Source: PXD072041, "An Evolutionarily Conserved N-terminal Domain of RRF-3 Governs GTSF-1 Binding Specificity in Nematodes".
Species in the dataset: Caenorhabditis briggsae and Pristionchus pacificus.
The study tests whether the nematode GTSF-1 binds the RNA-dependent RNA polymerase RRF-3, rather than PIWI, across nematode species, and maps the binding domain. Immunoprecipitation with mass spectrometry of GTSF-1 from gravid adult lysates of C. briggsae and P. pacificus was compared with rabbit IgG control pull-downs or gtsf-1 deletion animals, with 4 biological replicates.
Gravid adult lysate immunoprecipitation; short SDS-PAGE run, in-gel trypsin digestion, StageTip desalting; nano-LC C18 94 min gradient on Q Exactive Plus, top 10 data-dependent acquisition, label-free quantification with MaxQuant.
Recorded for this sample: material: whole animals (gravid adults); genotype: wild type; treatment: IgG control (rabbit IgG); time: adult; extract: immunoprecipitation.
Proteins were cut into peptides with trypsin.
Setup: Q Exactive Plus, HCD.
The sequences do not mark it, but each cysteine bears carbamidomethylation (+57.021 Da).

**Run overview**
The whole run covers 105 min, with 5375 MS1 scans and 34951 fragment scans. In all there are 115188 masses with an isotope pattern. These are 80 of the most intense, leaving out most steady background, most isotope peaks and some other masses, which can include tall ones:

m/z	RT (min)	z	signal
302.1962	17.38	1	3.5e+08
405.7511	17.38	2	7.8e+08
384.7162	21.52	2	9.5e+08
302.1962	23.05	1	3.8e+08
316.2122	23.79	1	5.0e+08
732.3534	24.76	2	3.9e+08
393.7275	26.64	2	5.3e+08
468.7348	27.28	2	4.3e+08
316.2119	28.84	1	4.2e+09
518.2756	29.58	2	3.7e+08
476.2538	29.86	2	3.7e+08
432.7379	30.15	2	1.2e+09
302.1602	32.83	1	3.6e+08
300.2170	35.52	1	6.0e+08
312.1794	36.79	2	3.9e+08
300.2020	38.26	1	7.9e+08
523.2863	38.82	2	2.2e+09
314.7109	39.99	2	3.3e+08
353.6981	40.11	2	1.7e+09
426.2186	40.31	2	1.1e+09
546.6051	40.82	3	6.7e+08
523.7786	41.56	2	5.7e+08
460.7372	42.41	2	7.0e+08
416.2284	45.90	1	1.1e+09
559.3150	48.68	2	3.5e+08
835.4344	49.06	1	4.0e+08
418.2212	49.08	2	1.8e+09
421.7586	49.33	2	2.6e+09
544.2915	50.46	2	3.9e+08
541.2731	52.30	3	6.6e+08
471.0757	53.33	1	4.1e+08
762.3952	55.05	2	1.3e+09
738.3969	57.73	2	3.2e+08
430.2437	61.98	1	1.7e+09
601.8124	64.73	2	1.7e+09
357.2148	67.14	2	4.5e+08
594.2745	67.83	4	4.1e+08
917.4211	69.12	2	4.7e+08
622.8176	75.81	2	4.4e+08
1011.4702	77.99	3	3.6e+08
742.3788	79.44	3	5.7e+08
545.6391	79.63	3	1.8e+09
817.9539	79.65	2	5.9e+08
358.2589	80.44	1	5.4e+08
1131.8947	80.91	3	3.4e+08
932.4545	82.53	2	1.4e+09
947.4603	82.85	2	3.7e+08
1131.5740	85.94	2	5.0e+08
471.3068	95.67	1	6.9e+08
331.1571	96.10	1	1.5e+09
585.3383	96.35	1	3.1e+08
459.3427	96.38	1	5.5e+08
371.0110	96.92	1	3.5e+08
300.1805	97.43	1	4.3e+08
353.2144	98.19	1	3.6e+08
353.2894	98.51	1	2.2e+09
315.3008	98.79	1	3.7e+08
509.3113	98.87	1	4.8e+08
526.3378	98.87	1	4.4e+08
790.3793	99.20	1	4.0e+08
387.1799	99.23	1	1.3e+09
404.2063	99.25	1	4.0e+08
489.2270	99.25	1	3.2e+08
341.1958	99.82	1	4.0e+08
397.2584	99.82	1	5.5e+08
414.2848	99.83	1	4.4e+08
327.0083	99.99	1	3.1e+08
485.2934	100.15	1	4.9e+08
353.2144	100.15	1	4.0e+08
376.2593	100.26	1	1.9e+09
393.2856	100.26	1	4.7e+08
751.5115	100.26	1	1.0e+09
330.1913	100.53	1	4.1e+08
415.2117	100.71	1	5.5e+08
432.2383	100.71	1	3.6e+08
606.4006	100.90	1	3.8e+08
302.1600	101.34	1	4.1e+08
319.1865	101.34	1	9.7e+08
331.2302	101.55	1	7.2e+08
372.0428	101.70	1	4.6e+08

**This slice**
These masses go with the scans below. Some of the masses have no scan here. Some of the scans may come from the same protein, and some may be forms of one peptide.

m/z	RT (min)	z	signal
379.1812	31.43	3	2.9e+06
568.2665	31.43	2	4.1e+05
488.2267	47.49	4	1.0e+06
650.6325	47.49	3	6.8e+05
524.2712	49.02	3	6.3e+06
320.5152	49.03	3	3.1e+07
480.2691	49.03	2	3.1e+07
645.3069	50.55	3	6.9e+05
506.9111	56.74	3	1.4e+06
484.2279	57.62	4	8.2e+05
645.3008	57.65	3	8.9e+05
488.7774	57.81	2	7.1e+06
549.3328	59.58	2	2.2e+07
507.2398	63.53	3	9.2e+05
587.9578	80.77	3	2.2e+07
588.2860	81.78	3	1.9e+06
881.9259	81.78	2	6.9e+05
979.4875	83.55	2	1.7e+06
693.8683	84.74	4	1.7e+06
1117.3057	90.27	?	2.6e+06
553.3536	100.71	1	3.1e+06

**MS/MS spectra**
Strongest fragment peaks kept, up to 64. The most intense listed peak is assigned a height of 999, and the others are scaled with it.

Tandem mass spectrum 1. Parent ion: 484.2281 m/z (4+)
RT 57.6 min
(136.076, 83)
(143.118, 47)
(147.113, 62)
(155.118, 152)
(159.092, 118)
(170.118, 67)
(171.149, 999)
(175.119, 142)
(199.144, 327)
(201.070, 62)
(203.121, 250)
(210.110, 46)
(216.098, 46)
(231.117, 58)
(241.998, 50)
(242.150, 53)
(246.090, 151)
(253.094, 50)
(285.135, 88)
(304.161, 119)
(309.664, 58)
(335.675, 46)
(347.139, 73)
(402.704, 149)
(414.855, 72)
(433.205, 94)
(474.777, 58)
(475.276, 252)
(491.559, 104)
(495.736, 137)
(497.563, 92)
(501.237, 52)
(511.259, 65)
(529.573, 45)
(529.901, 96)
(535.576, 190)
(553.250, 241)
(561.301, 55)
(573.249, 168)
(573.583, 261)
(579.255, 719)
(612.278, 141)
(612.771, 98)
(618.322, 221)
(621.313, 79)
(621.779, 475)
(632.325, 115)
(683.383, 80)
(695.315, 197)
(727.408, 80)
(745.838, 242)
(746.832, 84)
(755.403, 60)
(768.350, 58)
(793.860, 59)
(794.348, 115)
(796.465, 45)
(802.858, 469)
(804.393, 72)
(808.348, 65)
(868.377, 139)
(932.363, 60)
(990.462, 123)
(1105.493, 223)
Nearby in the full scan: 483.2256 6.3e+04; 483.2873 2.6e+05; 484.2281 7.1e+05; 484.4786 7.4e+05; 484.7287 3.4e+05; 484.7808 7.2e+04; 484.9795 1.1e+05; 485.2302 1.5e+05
Match: VVMNTFHN[+0.9840]GEWGKEER
How sure: near certain
Assigned peaks: 175.119 (y1), 304.161 (y2), 433.205 (y3), 561.301 (y4), 618.322 (y5), 309.664 (y5^2), 402.704 (y6^2), 990.462 (y8), 495.736 (y8^2), 1105.493 (y9), 553.250 (y9^2), 621.779 (y10^2), 414.855 (y10^3), 695.315 (y11^2), 745.838 (y12^2), 497.563 (y12^3), 802.858 (y13^2), 535.576 (y13^3), 868.377 (y14^2), 579.255 (y14^3), 612.278 (y15^3), 199.144 (b2), 612.771 (y10-H2O^2), 793.860 (y13-H2O^2), 794.348 (y13-NH3^2), 171.149 (a2), 203.121 (VM-CO internal), 216.098 (NT internal), 231.117 (VM internal), 246.090 (MN internal), 253.094 (HN[+0.9840] internal), 285.135 (FH internal), 347.139 (MNT internal), 159.092 (W immonium)

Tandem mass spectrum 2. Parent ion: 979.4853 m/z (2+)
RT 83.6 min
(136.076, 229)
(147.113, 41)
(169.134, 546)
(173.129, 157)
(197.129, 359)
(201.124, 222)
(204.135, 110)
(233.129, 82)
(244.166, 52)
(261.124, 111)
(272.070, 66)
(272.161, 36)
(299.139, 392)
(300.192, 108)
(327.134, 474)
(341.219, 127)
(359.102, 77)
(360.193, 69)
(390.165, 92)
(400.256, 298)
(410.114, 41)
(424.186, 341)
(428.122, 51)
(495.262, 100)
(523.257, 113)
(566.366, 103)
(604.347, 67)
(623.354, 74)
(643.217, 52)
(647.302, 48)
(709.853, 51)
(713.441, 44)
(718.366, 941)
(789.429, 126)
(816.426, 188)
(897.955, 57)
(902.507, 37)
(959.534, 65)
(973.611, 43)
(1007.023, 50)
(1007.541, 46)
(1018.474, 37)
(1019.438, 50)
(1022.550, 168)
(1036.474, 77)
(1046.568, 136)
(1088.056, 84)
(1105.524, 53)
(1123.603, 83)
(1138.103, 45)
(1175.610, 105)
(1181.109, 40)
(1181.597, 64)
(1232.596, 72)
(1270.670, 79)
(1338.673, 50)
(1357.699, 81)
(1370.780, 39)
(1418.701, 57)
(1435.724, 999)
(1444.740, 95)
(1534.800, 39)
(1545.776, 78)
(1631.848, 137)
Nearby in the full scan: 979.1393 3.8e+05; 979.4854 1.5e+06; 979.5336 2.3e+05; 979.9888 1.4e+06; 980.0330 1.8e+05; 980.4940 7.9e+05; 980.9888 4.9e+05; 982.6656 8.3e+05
Match: YYPVPYESGIANGFPVGK
How sure: near certain
Assigned peaks: 147.113 (y1), 204.135 (y2), 400.256 (y4), 604.347 (y6), 789.429 (y8), 902.507 (y9), 959.534 (y10), 1046.568 (y11), 1175.610 (y12), 1338.673 (y13), 1435.724 (y14), 718.366 (y14^2), 1534.800 (y15), 1631.848 (y16), 816.426 (y16^2), 897.955 (y17^2), 327.134 (b2), 424.186 (b3), 523.257 (b4), 1418.701 (y14-NH3), 709.853 (y14-NH3^2), 299.139 (a2), 495.262 (a4), 169.134 (PV-CO internal), 197.129 (PV internal), 233.129 (YP-CO internal), 261.124 (YP internal), 360.193 (YPV internal), 390.165 (PYE internal), 647.302 (PYESGI internal), 136.076 (Y immonium)

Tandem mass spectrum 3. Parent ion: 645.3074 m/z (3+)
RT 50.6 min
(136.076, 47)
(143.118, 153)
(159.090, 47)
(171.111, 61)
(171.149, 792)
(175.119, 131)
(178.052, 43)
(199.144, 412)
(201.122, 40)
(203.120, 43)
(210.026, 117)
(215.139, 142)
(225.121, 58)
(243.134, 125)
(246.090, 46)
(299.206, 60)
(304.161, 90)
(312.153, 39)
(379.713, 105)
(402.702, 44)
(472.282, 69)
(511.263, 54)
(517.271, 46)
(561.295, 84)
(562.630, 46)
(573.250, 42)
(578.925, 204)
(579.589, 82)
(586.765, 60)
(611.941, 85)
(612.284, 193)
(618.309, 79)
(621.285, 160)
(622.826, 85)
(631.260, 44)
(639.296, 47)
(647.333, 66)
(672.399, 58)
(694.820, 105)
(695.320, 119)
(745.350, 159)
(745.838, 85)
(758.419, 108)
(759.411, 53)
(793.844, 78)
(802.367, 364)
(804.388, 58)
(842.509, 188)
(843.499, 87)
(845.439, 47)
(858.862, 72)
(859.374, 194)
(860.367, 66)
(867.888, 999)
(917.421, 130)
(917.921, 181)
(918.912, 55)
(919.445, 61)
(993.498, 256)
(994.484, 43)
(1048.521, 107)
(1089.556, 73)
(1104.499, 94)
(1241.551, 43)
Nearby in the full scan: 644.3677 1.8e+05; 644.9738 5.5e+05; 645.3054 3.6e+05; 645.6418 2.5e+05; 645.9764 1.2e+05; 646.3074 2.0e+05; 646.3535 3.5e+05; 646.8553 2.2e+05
Match: VVMNTFHNGEWGKEER as its M+1 isotope
How sure: near certain
Assigned peaks: 175.119 (y1), 304.161 (y2), 561.295 (y4), 618.309 (y5), 804.388 (y6), 402.702 (y6^2), 1104.499 (y9), 1241.551 (y10), 621.285 (y10^2), 694.820 (y11^2), 745.350 (y12^2), 802.367 (y13^2), 867.888 (y14^2), 578.925 (y14^3), 917.421 (y15^2), 199.144 (b2), 612.284 (y10-H2O^2), 793.844 (y13-NH3^2), 859.374 (y14-NH3^2), 171.149 (a2), 639.296 (precursor-NH3^3), 246.090 (MN internal), 159.090 (W immonium), 695.320 (y11^2 iso1), 917.921 (y15^2 iso1)

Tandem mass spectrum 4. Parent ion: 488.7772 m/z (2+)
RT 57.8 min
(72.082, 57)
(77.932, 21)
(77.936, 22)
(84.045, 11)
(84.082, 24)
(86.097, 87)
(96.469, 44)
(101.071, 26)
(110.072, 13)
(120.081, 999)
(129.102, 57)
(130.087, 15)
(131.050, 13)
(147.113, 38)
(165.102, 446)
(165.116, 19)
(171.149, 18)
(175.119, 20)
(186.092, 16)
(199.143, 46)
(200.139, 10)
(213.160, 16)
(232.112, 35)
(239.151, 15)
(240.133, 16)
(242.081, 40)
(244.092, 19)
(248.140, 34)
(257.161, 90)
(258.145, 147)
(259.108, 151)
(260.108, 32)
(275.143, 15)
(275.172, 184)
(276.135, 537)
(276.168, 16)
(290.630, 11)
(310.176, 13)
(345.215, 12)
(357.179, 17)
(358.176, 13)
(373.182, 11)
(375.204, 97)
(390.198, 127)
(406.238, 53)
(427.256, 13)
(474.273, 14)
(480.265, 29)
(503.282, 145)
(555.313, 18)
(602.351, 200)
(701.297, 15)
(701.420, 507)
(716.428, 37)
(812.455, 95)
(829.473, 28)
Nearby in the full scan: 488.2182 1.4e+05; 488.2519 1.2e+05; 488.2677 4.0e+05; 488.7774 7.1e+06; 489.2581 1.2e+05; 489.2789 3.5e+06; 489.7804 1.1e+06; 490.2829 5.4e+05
Match: FQVVIDQK
How sure: near certain
Assigned peaks: 147.113 (y1), 275.172 (y2), 390.198 (y3), 503.282 (y4), 602.351 (y5), 701.420 (y6), 829.473 (y7), 276.135 (b2), 375.204 (b3), 474.273 (b4), 129.102 (y1-H2O), 130.087 (y1-NH3), 257.161 (y2-H2O), 258.145 (y2-NH3), 812.455 (y7-NH3), 406.238 (y7-H2O^2), 259.108 (b2-NH3), 358.176 (b3-NH3), 248.140 (a2), 480.265 (precursor-NH3^2), 171.149 (VV-CO internal), 199.143 (VV internal), 213.160 (VI internal), 244.092 (DQ internal), 357.179 (IDQ internal), 427.256 (VVID internal), 72.082 (V immonium), 84.045 (Q-NH3 immonium), 84.082 (K-NH3 immonium), 86.097 (L/I immonium), 101.071 (Q immonium), 120.081 (F immonium)

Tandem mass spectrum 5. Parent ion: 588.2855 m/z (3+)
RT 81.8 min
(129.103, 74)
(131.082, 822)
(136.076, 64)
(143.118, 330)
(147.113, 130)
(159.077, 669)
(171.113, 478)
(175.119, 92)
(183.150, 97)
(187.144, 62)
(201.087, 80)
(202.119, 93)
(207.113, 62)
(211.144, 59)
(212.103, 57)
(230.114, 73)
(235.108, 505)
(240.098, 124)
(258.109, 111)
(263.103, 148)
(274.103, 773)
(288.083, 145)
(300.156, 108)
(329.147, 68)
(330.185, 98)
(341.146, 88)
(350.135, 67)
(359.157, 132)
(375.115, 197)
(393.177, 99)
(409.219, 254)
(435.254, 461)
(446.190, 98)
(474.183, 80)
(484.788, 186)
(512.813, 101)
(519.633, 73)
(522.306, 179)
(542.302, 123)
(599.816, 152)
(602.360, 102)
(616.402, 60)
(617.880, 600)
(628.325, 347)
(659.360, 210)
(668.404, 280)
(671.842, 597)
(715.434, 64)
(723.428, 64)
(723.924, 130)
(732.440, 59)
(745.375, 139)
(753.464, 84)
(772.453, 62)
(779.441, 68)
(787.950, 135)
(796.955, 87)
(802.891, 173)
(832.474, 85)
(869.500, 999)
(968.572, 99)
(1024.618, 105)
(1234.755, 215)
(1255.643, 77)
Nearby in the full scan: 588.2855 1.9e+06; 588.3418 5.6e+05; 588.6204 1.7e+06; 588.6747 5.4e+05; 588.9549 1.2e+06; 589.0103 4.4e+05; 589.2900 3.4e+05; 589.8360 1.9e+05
Match: SADFSGN[+0.9840]DVPLHISFR
How sure: near certain
Assigned peaks: 175.119 (y1), 409.219 (y3), 522.306 (y4), 659.360 (y5), 330.185 (y5^2), 772.453 (y6), 869.500 (y7), 435.254 (y7^2), 968.572 (y8), 484.788 (y8^2), 542.302 (y9^2), 599.816 (y10^2), 1255.643 (y11), 628.325 (y11^2), 671.842 (y12^2), 745.375 (y13^2), 802.891 (y14^2), 159.077 (b2), 274.103 (b3), 131.082 (a2), 183.150 (PL-CO internal), 207.113 (FS-CO internal), 211.144 (PL internal), 235.108 (FS internal), 263.103 (DF internal), 288.083 (GN[+0.9840]D internal), 350.135 (DFS internal), 375.115 (SGN[+0.9840]D internal)

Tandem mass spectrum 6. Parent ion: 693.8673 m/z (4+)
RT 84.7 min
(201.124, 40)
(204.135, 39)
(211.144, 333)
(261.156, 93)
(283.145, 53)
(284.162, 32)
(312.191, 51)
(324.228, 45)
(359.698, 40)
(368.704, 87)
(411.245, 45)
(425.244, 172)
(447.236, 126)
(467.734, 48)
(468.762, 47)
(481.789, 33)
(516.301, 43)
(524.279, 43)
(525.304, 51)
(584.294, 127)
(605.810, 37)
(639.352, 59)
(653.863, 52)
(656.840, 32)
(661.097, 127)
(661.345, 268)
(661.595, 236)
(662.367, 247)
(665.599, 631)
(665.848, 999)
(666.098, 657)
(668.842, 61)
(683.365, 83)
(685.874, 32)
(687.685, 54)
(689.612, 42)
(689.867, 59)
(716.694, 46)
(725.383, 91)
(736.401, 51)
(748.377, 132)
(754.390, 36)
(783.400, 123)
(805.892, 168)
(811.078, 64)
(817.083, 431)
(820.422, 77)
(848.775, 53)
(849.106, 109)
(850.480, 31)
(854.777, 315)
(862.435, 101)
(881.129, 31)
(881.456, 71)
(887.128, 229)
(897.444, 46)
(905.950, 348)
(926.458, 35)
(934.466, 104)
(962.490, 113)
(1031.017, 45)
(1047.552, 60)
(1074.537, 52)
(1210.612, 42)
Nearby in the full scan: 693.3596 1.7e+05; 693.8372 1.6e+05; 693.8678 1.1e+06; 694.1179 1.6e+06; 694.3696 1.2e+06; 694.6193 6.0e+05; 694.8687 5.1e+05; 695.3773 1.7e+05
Match: LPLTSISHLSIDGDLYLNHVHWGGK
How sure: near certain
Assigned peaks: 204.135 (y2), 261.156 (y3), 447.236 (y4), 584.294 (y5), 683.365 (y6), 820.422 (y7), 934.466 (y8), 467.734 (y8^2), 1047.552 (y9), 524.279 (y9^2), 1210.612 (y10), 605.810 (y10^2), 748.377 (y13^2), 805.892 (y14^2), 862.435 (y15^2), 905.950 (y16^2), 962.490 (y17^2), 1031.017 (y18^2), 687.685 (y18^3), 1074.537 (y19^2), 716.694 (y19^3), 754.390 (y20^3), 783.400 (y21^3), 817.083 (y22^3), 854.777 (y23^3), 887.128 (y24^3), 665.599 (y24^4), 211.144 (b2), 324.228 (b3), 425.244 (b8^2), 481.789 (b9^2), 525.304 (b10^2), 725.383 (b14^2), 897.444 (y16-NH3^2), 516.301 (b10-H2O^2), 689.612 (precursor-NH3^4), 201.124 (SI internal), 312.191 (PLT internal), 665.848 (y24^4 iso1), 666.098 (y24^4 iso2), 689.867 (precursor-NH3^4 iso1)

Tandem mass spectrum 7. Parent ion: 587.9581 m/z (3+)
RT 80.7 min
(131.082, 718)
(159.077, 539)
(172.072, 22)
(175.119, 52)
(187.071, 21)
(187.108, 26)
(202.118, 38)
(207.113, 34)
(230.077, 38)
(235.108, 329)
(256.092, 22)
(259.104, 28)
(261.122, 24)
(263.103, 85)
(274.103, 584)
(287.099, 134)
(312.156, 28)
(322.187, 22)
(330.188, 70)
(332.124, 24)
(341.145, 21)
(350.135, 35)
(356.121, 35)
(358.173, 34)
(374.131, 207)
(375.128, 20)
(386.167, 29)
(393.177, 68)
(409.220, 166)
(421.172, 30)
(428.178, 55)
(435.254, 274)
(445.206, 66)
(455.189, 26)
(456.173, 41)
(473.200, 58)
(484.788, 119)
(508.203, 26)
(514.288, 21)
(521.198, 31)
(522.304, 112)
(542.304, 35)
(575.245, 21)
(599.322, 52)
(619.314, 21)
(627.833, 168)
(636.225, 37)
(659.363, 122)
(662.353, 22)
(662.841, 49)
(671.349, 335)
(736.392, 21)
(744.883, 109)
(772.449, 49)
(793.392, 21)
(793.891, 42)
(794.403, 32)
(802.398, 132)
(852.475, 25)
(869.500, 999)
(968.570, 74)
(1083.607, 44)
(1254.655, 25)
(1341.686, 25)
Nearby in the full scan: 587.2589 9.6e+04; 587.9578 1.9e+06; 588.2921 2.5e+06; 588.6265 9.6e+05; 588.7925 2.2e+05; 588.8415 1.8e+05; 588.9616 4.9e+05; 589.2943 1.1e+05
Against scan 5, the neutral mass is about 0.98 Da lighter. Shared peaks include that scan's y5, y5^2, y6, y7, y7^2, y8, y8^2 and y9^2. Moved by the same mass, divided by the ion's charge: that scan's y10^2 to 599.322, y11 to 1254.655, y11^2 to 627.833, y12^2 to 671.349, y13^2 to 744.883.
Match: SADFSGNDVPLHISFR
How sure: near certain
Assigned peaks: 175.119 (y1), 322.187 (y2), 409.220 (y3), 522.304 (y4), 659.363 (y5), 330.188 (y5^2), 772.449 (y6), 869.500 (y7), 435.254 (y7^2), 968.570 (y8), 484.788 (y8^2), 542.304 (y9^2), 599.322 (y10^2), 1254.655 (y11), 627.833 (y11^2), 1341.686 (y12), 671.349 (y12^2), 744.883 (y13^2), 802.398 (y14^2), 159.077 (b2), 274.103 (b3), 421.172 (b4), 508.203 (b5), 852.475 (y7-NH3), 619.314 (y11-NH3^2), 662.841 (y12-NH3^2), 793.392 (y14-H2O^2), 793.891 (y14-NH3^2), 256.092 (b3-H2O), 131.082 (a2), 393.177 (a4), 172.072 (GN internal), 187.071 (AD internal), 207.113 (FS-CO internal), 230.077 (ND internal), 235.108 (FS internal), 259.104 (SGN internal), 263.103 (DF internal), 287.099 (GND internal), 312.156 (DVP internal), 332.124 (DFS-H2O internal), 350.135 (DFS internal), 374.131 (SGND internal), 386.167 (GNDV internal)

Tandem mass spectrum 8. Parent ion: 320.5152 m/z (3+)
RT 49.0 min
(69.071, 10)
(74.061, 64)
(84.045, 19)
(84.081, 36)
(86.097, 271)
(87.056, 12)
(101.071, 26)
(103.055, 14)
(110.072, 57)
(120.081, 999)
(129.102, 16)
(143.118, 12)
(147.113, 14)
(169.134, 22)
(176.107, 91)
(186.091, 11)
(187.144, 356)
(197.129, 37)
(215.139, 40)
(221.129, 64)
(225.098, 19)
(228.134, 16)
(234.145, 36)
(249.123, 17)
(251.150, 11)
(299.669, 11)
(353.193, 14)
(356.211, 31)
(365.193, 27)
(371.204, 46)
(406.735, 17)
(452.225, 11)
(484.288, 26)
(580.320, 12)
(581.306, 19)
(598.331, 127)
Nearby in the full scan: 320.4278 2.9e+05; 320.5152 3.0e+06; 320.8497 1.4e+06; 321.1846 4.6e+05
Match: FTINLHSK
How sure: near certain
Assigned peaks: 147.113 (y1), 74.061 (y1^2), 234.145 (y2), 371.204 (y3), 484.288 (y4), 598.331 (y5), 299.669 (y5^2), 356.211 (y6^2), 406.735 (y7^2), 249.123 (b2), 129.102 (y1-H2O), 353.193 (y3-H2O), 580.320 (y5-H2O), 581.306 (y5-NH3), 221.129 (a2), 187.144 (TI-CO internal), 197.129 (TI-H2O internal), 215.139 (TI internal), 225.098 (HS internal), 228.134 (IN internal), 251.150 (LH internal), 365.193 (NLH internal), 452.225 (NLHS internal), 84.081 (K-NH3 immonium), 86.097 (L/I immonium), 87.056 (N immonium), 110.072 (H immonium), 120.081 (F immonium)

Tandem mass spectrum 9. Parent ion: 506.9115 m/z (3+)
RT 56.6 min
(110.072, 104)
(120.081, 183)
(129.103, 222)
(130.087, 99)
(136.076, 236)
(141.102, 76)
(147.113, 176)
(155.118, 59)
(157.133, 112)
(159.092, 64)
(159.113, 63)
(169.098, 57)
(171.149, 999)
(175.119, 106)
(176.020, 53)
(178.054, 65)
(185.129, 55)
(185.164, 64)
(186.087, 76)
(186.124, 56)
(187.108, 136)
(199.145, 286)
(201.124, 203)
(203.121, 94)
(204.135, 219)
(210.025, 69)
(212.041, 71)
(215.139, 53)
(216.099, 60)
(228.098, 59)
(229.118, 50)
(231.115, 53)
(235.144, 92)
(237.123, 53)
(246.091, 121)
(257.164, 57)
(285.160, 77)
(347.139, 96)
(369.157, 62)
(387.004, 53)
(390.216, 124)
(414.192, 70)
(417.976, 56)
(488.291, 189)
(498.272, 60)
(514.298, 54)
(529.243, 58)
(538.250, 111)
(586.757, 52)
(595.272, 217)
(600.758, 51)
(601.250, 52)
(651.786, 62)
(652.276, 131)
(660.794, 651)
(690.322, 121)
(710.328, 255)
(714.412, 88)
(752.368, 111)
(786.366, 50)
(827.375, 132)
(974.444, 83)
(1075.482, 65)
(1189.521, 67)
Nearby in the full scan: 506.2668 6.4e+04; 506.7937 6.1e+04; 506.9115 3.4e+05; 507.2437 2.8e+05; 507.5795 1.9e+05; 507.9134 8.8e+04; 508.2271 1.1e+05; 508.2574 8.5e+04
Compared with scan 1, the neutral mass is about 415.17 Da lighter. Shared peaks include scan 1's b2. Moved by the same mass, divided by the ion's charge: that scan's y9 to 690.322 (y6 here), y10^2 to 414.192 (y7^2 here), y12^2 to 538.250 (y9^2 here), y13^2 to 595.272 (y10^2 here), y14^2 to 660.794 (y11^2 here).
Match: VVMNTFHNGEWGK
How sure: near certain
Assigned peaks: 147.113 (y1), 204.135 (y2), 390.216 (y3), 690.322 (y6), 827.375 (y7), 414.192 (y7^2), 974.444 (y8), 1075.482 (y9), 538.250 (y9^2), 1189.521 (y10), 595.272 (y10^2), 660.794 (y11^2), 710.328 (y12^2), 199.145 (b2), 129.103 (y1-H2O), 130.087 (y1-NH3), 186.124 (y2-H2O), 187.108 (y2-NH3), 529.243 (y9-H2O^2), 586.757 (y10-NH3^2), 651.786 (y11-H2O^2), 652.276 (y11-NH3^2), 171.149 (a2), 203.121 (VM-CO internal), 216.099 (NT internal), 231.115 (VM internal), 246.091 (MN internal), 347.139 (MNT internal), 110.072 (H immonium), 120.081 (F immonium), 159.092 (W immonium)

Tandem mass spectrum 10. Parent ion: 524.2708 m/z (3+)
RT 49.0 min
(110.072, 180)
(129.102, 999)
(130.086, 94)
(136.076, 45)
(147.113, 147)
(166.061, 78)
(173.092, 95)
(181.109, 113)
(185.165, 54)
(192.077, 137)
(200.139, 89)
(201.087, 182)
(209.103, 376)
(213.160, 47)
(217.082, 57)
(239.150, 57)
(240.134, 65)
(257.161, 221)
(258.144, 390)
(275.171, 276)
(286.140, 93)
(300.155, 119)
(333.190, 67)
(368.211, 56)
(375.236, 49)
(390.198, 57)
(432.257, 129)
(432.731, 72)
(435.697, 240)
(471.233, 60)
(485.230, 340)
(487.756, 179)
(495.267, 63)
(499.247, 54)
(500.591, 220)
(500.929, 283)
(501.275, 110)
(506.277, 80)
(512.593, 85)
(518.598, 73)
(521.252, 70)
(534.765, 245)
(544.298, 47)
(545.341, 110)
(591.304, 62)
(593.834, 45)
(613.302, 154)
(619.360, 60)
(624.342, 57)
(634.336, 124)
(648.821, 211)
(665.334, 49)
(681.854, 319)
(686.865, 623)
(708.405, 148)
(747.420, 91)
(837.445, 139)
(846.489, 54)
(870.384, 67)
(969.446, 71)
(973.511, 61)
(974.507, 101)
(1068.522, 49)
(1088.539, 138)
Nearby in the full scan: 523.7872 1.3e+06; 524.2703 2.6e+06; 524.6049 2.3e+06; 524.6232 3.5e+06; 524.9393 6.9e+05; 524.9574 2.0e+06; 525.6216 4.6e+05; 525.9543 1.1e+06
Relative to scan 4, this peptide measures about 594.25 Da heavier. Shared peaks include that scan's y1, y2 and y3. Moved by the same mass: scan 4's b2 to 870.384 (b7 here), b3 to 969.446 (b8 here), b4 to 1068.522 (b9 here).
Match: AHDDRFQVVIDQK
How sure: near certain
Assigned peaks: 147.113 (y1), 275.171 (y2), 390.198 (y3), 624.342 (y10^2), 681.854 (y11^2), 500.591 (y12^3), 209.103 (b2), 870.384 (b7), 435.697 (b7^2), 969.446 (b8), 485.230 (b8^2), 1068.522 (b9), 534.765 (b9^2), 591.304 (b10^2), 648.821 (b11^2), 129.102 (y1-H2O), 130.086 (y1-NH3), 258.144 (y2-NH3), 181.109 (a2), 518.598 (precursor-NH3^3), 110.072 (H immonium), 500.929 (y12^3 iso1)
Probable second peptide in the scan: AKGEVLHEYIVTGR, charge 3, m/z 524.62; its peaks: 200.139 (b2), 257.161 (b3), 333.190 (y3), 432.257 (y4), 545.341 (y5), 708.405 (y6), 837.445 (y7), 974.507 (y8)

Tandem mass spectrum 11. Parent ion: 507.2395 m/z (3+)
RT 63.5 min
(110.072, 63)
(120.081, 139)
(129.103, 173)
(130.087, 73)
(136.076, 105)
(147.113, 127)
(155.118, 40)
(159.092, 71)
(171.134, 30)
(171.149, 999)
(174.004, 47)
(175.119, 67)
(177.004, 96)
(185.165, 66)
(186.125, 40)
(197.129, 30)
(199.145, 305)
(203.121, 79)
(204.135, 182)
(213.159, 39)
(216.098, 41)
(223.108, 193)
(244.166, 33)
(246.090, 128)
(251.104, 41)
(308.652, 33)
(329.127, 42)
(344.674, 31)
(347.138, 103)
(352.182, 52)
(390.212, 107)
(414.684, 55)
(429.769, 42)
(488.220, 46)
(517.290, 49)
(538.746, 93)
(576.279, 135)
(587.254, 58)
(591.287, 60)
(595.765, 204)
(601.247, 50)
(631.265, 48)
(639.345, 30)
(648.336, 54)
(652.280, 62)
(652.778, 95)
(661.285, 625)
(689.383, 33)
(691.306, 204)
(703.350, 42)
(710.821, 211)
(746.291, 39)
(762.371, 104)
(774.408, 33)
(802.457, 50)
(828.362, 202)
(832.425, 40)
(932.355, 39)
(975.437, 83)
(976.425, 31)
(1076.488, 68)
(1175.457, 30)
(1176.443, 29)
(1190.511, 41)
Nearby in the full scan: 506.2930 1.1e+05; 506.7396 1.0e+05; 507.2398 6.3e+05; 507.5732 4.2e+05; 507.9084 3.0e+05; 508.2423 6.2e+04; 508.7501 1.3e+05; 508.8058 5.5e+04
Against scan 9, this peptide measures about 0.98 Da heavier. Recurring here: scan 9's b2, y1, y2 and y3. Shifted by that mass, divided by the ion's charge: scan 9's y6 to 691.306, y7 to 828.362, y7^2 to 414.684, y8 to 975.437, y9 to 1076.488.
Match: VVMNTFHN[+0.9840]GEWGK
How sure: near certain
Assigned peaks: 147.113 (y1), 204.135 (y2), 390.212 (y3), 576.279 (y5), 691.306 (y6), 828.362 (y7), 414.684 (y7^2), 975.437 (y8), 488.220 (y8^2), 1076.488 (y9), 538.746 (y9^2), 1190.511 (y10), 595.765 (y10^2), 661.285 (y11^2), 710.821 (y12^2), 199.145 (b2), 129.103 (y1-H2O), 130.087 (y1-NH3), 186.125 (y2-H2O), 587.254 (y10-NH3^2), 652.280 (y11-H2O^2), 652.778 (y11-NH3^2), 171.149 (a2), 216.098 (NT internal), 246.090 (MN internal), 329.127 (MNT-H2O internal), 347.138 (MNT internal), 110.072 (H immonium), 120.081 (F immonium), 159.092 (W immonium)

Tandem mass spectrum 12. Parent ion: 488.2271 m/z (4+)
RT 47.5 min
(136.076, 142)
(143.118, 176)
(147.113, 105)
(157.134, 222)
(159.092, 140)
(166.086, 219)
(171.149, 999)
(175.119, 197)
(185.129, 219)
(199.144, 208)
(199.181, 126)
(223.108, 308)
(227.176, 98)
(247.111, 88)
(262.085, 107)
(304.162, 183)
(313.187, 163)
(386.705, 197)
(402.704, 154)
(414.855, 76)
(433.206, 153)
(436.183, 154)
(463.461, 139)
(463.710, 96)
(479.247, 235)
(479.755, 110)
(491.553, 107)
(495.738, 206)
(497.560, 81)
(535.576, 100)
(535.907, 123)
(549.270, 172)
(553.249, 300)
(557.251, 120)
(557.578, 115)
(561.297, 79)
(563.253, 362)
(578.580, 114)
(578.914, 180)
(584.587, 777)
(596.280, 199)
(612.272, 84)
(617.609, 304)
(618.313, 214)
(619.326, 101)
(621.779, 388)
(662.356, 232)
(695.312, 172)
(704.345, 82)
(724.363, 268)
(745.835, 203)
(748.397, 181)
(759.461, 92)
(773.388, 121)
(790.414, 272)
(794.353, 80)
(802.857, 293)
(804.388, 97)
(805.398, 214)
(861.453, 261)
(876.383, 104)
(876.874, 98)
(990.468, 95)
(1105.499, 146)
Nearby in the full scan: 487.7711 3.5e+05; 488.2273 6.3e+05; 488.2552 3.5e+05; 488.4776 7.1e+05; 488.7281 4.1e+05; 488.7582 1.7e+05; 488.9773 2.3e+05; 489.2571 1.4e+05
Compared with scan 1, the neutral mass is about 16.00 Da heavier. The peaks in common include that scan's y9, y9^2, y10^2, y10^3, y12^2, y12^3, y13^2 and y13^3. Shifted by that mass, divided by the ion's charge: that scan's y14^2 to 876.383, y14^3 to 584.587, y15^3 to 617.609.
Match: VVM[+15.9949]NTFHN[+0.9840]GEWGKEER
How sure: near certain
Assigned peaks: 175.119 (y1), 304.162 (y2), 433.206 (y3), 561.297 (y4), 618.313 (y5), 402.704 (y6^2), 990.468 (y8), 495.738 (y8^2), 1105.499 (y9), 553.249 (y9^2), 621.779 (y10^2), 414.855 (y10^3), 745.835 (y12^2), 497.560 (y12^3), 802.857 (y13^2), 535.576 (y13^3), 876.383 (y14^2), 584.587 (y14^3), 617.609 (y15^3), 463.461 (y15^4), 199.144 (b2), 794.353 (y13-NH3^2), 171.149 (a2), 247.111 (VM[+15.9949] internal), 262.085 (M[+15.9949]N internal), 159.092 (W immonium), 463.710 (y15^4 iso1), 535.907 (y13^3 iso1)

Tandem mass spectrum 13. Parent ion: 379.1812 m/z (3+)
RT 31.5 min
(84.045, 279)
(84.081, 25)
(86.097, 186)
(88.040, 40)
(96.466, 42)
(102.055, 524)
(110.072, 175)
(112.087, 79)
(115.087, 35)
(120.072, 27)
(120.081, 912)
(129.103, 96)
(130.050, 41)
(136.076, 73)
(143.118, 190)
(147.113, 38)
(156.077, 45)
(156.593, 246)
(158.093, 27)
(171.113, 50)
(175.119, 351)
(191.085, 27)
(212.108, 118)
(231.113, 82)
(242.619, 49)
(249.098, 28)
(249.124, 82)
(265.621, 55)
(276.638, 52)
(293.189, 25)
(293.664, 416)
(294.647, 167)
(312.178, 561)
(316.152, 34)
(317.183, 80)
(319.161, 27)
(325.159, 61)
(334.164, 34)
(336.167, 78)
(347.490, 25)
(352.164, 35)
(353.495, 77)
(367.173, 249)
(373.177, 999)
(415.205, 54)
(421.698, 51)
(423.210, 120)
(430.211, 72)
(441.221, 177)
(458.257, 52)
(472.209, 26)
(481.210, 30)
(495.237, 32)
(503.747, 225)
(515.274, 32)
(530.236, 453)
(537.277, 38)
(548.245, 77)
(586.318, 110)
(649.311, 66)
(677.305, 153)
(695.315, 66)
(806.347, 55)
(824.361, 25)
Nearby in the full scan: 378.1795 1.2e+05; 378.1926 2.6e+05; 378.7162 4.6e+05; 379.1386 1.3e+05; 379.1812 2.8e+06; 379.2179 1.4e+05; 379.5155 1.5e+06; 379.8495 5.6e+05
Match: EFRDFEHR
How sure: near certain
Assigned peaks: 175.119 (y1), 312.178 (y2), 156.593 (y2^2), 441.221 (y3), 294.647 (y4^2), 352.164 (y5^2), 430.211 (y6^2), 503.747 (y7^2), 336.167 (y7^3), 548.245 (b4), 695.315 (b5), 824.361 (b6), 481.210 (b7^2), 158.093 (y1-NH3), 423.210 (y3-H2O), 212.108 (y3-H2O^2), 421.698 (y6-NH3^2), 495.237 (y7-NH3^2), 415.205 (b3-H2O), 530.236 (b4-H2O), 265.621 (b4-H2O^2), 677.305 (b5-H2O), 806.347 (b6-H2O), 472.209 (b7-H2O^2), 102.055 (a1), 249.124 (a2), 373.177 (precursor-H2O^3), 84.045 (E-H2O immonium), 88.040 (D immonium), 110.072 (H immonium), 112.087 (R-NH3 immonium), 120.081 (F immonium)

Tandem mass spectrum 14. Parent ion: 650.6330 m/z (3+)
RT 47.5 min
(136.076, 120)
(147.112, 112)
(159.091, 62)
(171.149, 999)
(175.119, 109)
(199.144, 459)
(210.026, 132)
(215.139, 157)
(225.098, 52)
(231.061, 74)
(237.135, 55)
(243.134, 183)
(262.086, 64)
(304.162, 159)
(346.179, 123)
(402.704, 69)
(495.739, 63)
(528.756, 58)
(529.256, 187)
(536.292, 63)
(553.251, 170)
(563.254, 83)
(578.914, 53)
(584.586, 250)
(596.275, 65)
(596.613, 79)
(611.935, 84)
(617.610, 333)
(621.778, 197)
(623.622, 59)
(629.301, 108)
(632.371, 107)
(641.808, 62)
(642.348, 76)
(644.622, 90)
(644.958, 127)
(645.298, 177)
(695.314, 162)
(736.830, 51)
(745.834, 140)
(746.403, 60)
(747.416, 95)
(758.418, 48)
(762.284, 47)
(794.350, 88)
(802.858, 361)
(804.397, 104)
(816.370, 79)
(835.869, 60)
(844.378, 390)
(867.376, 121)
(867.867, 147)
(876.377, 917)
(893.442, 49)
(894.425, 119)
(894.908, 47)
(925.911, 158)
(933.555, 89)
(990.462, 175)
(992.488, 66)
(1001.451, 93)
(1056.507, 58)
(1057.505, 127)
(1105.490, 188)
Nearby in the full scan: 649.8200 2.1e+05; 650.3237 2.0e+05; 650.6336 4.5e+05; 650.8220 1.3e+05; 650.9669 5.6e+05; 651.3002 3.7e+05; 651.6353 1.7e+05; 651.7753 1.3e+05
Same neutral mass as scan 12, at another charge and at about the same time. Shared peaks include scan 12's y9, y9^2, y10^2, y12^2, y13^2, y14^2, y14^3 and y15^3.
Match: VVM[+15.9949]NTFHN[+0.9840]GEWGKEER
How sure: near certain
Assigned peaks: 175.119 (y1), 304.162 (y2), 804.397 (y6), 402.704 (y6^2), 990.462 (y8), 495.739 (y8^2), 1105.490 (y9), 553.251 (y9^2), 621.778 (y10^2), 695.314 (y11^2), 745.834 (y12^2), 802.858 (y13^2), 876.377 (y14^2), 584.586 (y14^3), 925.911 (y15^2), 617.610 (y15^3), 199.144 (b2), 346.179 (b3), 736.830 (y12-H2O^2), 794.350 (y13-NH3^2), 844.378 (y14-CH4SO^2), 867.376 (y14-H2O^2), 867.867 (y14-NH3^2), 171.149 (a2), 629.301 (precursor-CH4SO^3), 644.622 (precursor-H2O^3), 644.958 (precursor-NH3^3), 262.086 (M[+15.9949]N internal), 159.091 (W immonium), 645.298 (precursor-NH3^3 iso1)

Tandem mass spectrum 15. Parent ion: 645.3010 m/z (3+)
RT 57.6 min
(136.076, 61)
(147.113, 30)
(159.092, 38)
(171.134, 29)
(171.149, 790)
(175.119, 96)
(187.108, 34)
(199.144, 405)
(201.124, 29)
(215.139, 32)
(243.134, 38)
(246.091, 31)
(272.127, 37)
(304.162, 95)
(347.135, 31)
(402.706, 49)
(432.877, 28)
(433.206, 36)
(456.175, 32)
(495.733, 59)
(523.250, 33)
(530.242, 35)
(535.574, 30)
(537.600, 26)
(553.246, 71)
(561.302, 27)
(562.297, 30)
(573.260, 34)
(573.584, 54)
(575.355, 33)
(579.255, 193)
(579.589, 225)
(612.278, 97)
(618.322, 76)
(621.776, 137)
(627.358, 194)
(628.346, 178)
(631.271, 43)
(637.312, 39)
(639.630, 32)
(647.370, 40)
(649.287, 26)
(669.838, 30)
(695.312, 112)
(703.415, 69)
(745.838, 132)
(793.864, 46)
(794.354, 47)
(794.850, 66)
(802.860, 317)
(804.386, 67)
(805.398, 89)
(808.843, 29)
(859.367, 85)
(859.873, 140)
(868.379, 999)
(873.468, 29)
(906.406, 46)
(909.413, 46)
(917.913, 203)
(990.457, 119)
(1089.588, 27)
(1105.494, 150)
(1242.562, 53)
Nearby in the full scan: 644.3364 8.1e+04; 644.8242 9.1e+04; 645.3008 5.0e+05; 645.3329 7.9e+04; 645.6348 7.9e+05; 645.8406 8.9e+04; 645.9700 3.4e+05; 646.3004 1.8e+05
The same neutral mass as scan 1, at another charge and at about the same time. Recurring here: scan 1's y10^2, y11^2, y12^2, y13^2, y13^3, y14^2, y14^3 and y15^3.
Match: VVMNTFHN[+0.9840]GEWGKEER
How sure: near certain
Assigned peaks: 175.119 (y1), 304.162 (y2), 433.206 (y3), 561.302 (y4), 618.322 (y5), 804.386 (y6), 402.706 (y6^2), 990.457 (y8), 495.733 (y8^2), 1105.494 (y9), 553.246 (y9^2), 1242.562 (y10), 621.776 (y10^2), 695.312 (y11^2), 745.838 (y12^2), 802.860 (y13^2), 535.574 (y13^3), 868.379 (y14^2), 579.255 (y14^3), 917.913 (y15^2), 612.278 (y15^3), 199.144 (b2), 793.864 (y13-H2O^2), 794.354 (y13-NH3^2), 859.367 (y14-H2O^2), 859.873 (y14-NH3^2), 909.413 (y15-NH3^2), 171.149 (a2), 639.630 (precursor-NH3^3), 246.091 (MN internal), 159.092 (W immonium), 579.589 (y14^3 iso1), 794.850 (y13-NH3^2 iso1)

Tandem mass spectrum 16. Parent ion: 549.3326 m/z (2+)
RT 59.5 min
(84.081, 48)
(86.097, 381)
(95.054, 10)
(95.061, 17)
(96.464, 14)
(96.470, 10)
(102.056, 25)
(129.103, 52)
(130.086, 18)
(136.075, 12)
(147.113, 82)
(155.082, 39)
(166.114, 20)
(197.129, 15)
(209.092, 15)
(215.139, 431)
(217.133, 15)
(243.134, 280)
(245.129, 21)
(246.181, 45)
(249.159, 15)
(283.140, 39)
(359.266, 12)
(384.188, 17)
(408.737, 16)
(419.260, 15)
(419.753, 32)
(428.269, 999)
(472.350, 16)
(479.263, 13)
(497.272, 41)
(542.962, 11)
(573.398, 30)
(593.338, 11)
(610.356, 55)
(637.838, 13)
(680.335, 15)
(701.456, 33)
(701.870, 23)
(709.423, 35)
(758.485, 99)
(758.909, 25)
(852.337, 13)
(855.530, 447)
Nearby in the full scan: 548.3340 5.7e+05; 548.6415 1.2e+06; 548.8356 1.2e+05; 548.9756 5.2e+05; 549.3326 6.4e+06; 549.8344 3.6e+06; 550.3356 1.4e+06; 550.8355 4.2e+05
Match: IEPGQTLIVK
How sure: near certain
Assigned peaks: 147.113 (y1), 246.181 (y2), 359.266 (y3), 472.350 (y4), 573.398 (y5), 701.456 (y6), 758.485 (y7), 855.530 (y8), 428.269 (y8^2), 243.134 (b2), 129.103 (y1-H2O), 130.086 (y1-NH3), 419.260 (y8-H2O^2), 419.753 (y8-NH3^2), 215.139 (a2), 155.082 (PG internal), 283.140 (PGQ internal), 384.188 (PGQT internal), 497.272 (PGQTL internal), 610.356 (PGQTLI internal), 84.081 (K-NH3 immonium), 86.097 (L/I immonium), 102.056 (E immonium)

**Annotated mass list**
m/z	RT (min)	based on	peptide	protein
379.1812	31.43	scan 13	EFRDFEHR	Lec-1 (A0A2A6CVY6)
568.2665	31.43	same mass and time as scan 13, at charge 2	EFRDFEHR	Lec-1 (A0A2A6CVY6)
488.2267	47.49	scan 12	VVM[+15.9949]NTFHN[+0.9840]GEWGKEER	Lec-1 (A0A2A6CVY6)
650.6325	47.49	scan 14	VVM[+15.9949]NTFHN[+0.9840]GEWGKEER	Lec-1 (A0A2A6CVY6)
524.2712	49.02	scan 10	AHDDRFQVVIDQK	Lec-1 (A0A2A6CVY6)
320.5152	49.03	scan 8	FTINLHSK	Lec-1 (A0A2A6CVY6)
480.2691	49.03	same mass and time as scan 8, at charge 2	FTINLHSK	Lec-1 (A0A2A6CVY6)
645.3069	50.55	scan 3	VVMNTFHNGEWGKEER as its M+1 isotope	Lec-1 (A0A2A6CVY6)
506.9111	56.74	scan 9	VVMNTFHNGEWGK	Lec-1 (A0A2A6CVY6)
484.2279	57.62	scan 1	VVMNTFHN[+0.9840]GEWGKEER	Lec-1 (A0A2A6CVY6)
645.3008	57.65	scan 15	VVMNTFHN[+0.9840]GEWGKEER	Lec-1 (A0A2A6CVY6)
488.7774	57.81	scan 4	FQVVIDQK	Lec-1 (A0A2A6CVY6)
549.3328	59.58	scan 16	IEPGQTLIVK	Lec-1 (A0A2A6CVY6)
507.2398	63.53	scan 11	VVMNTFHN[+0.9840]GEWGK	Lec-1 (A0A2A6CVY6)
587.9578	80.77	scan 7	SADFSGNDVPLHISFR	Lec-1 (A0A2A6CVY6)
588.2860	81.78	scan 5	SADFSGN[+0.9840]DVPLHISFR	Lec-1 (A0A2A6CVY6)
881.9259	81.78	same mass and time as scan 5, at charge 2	SADFSGN[+0.9840]DVPLHISFR	Lec-1 (A0A2A6CVY6)
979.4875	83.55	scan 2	YYPVPYESGIANGFPVGK	Lec-1 (A0A2A6CVY6)
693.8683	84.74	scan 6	LPLTSISHLSIDGDLYLNHVHWGGK	Lec-1 (A0A2A6CVY6)
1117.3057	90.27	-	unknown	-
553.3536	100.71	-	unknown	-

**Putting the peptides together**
- Scans 1, 2, 3, 4, 5, 6, 7, 8, 9, 10, 11, 12, 13, 14, 15 and 16: 10 peptides of Lec-1 (WBGene00097500, A0A2A6CVY6, Pristionchus pacificus). These scans cover residues 1458-1467, 1477-1500, 1506-1521 and 1538-1601 of its 1716 residues.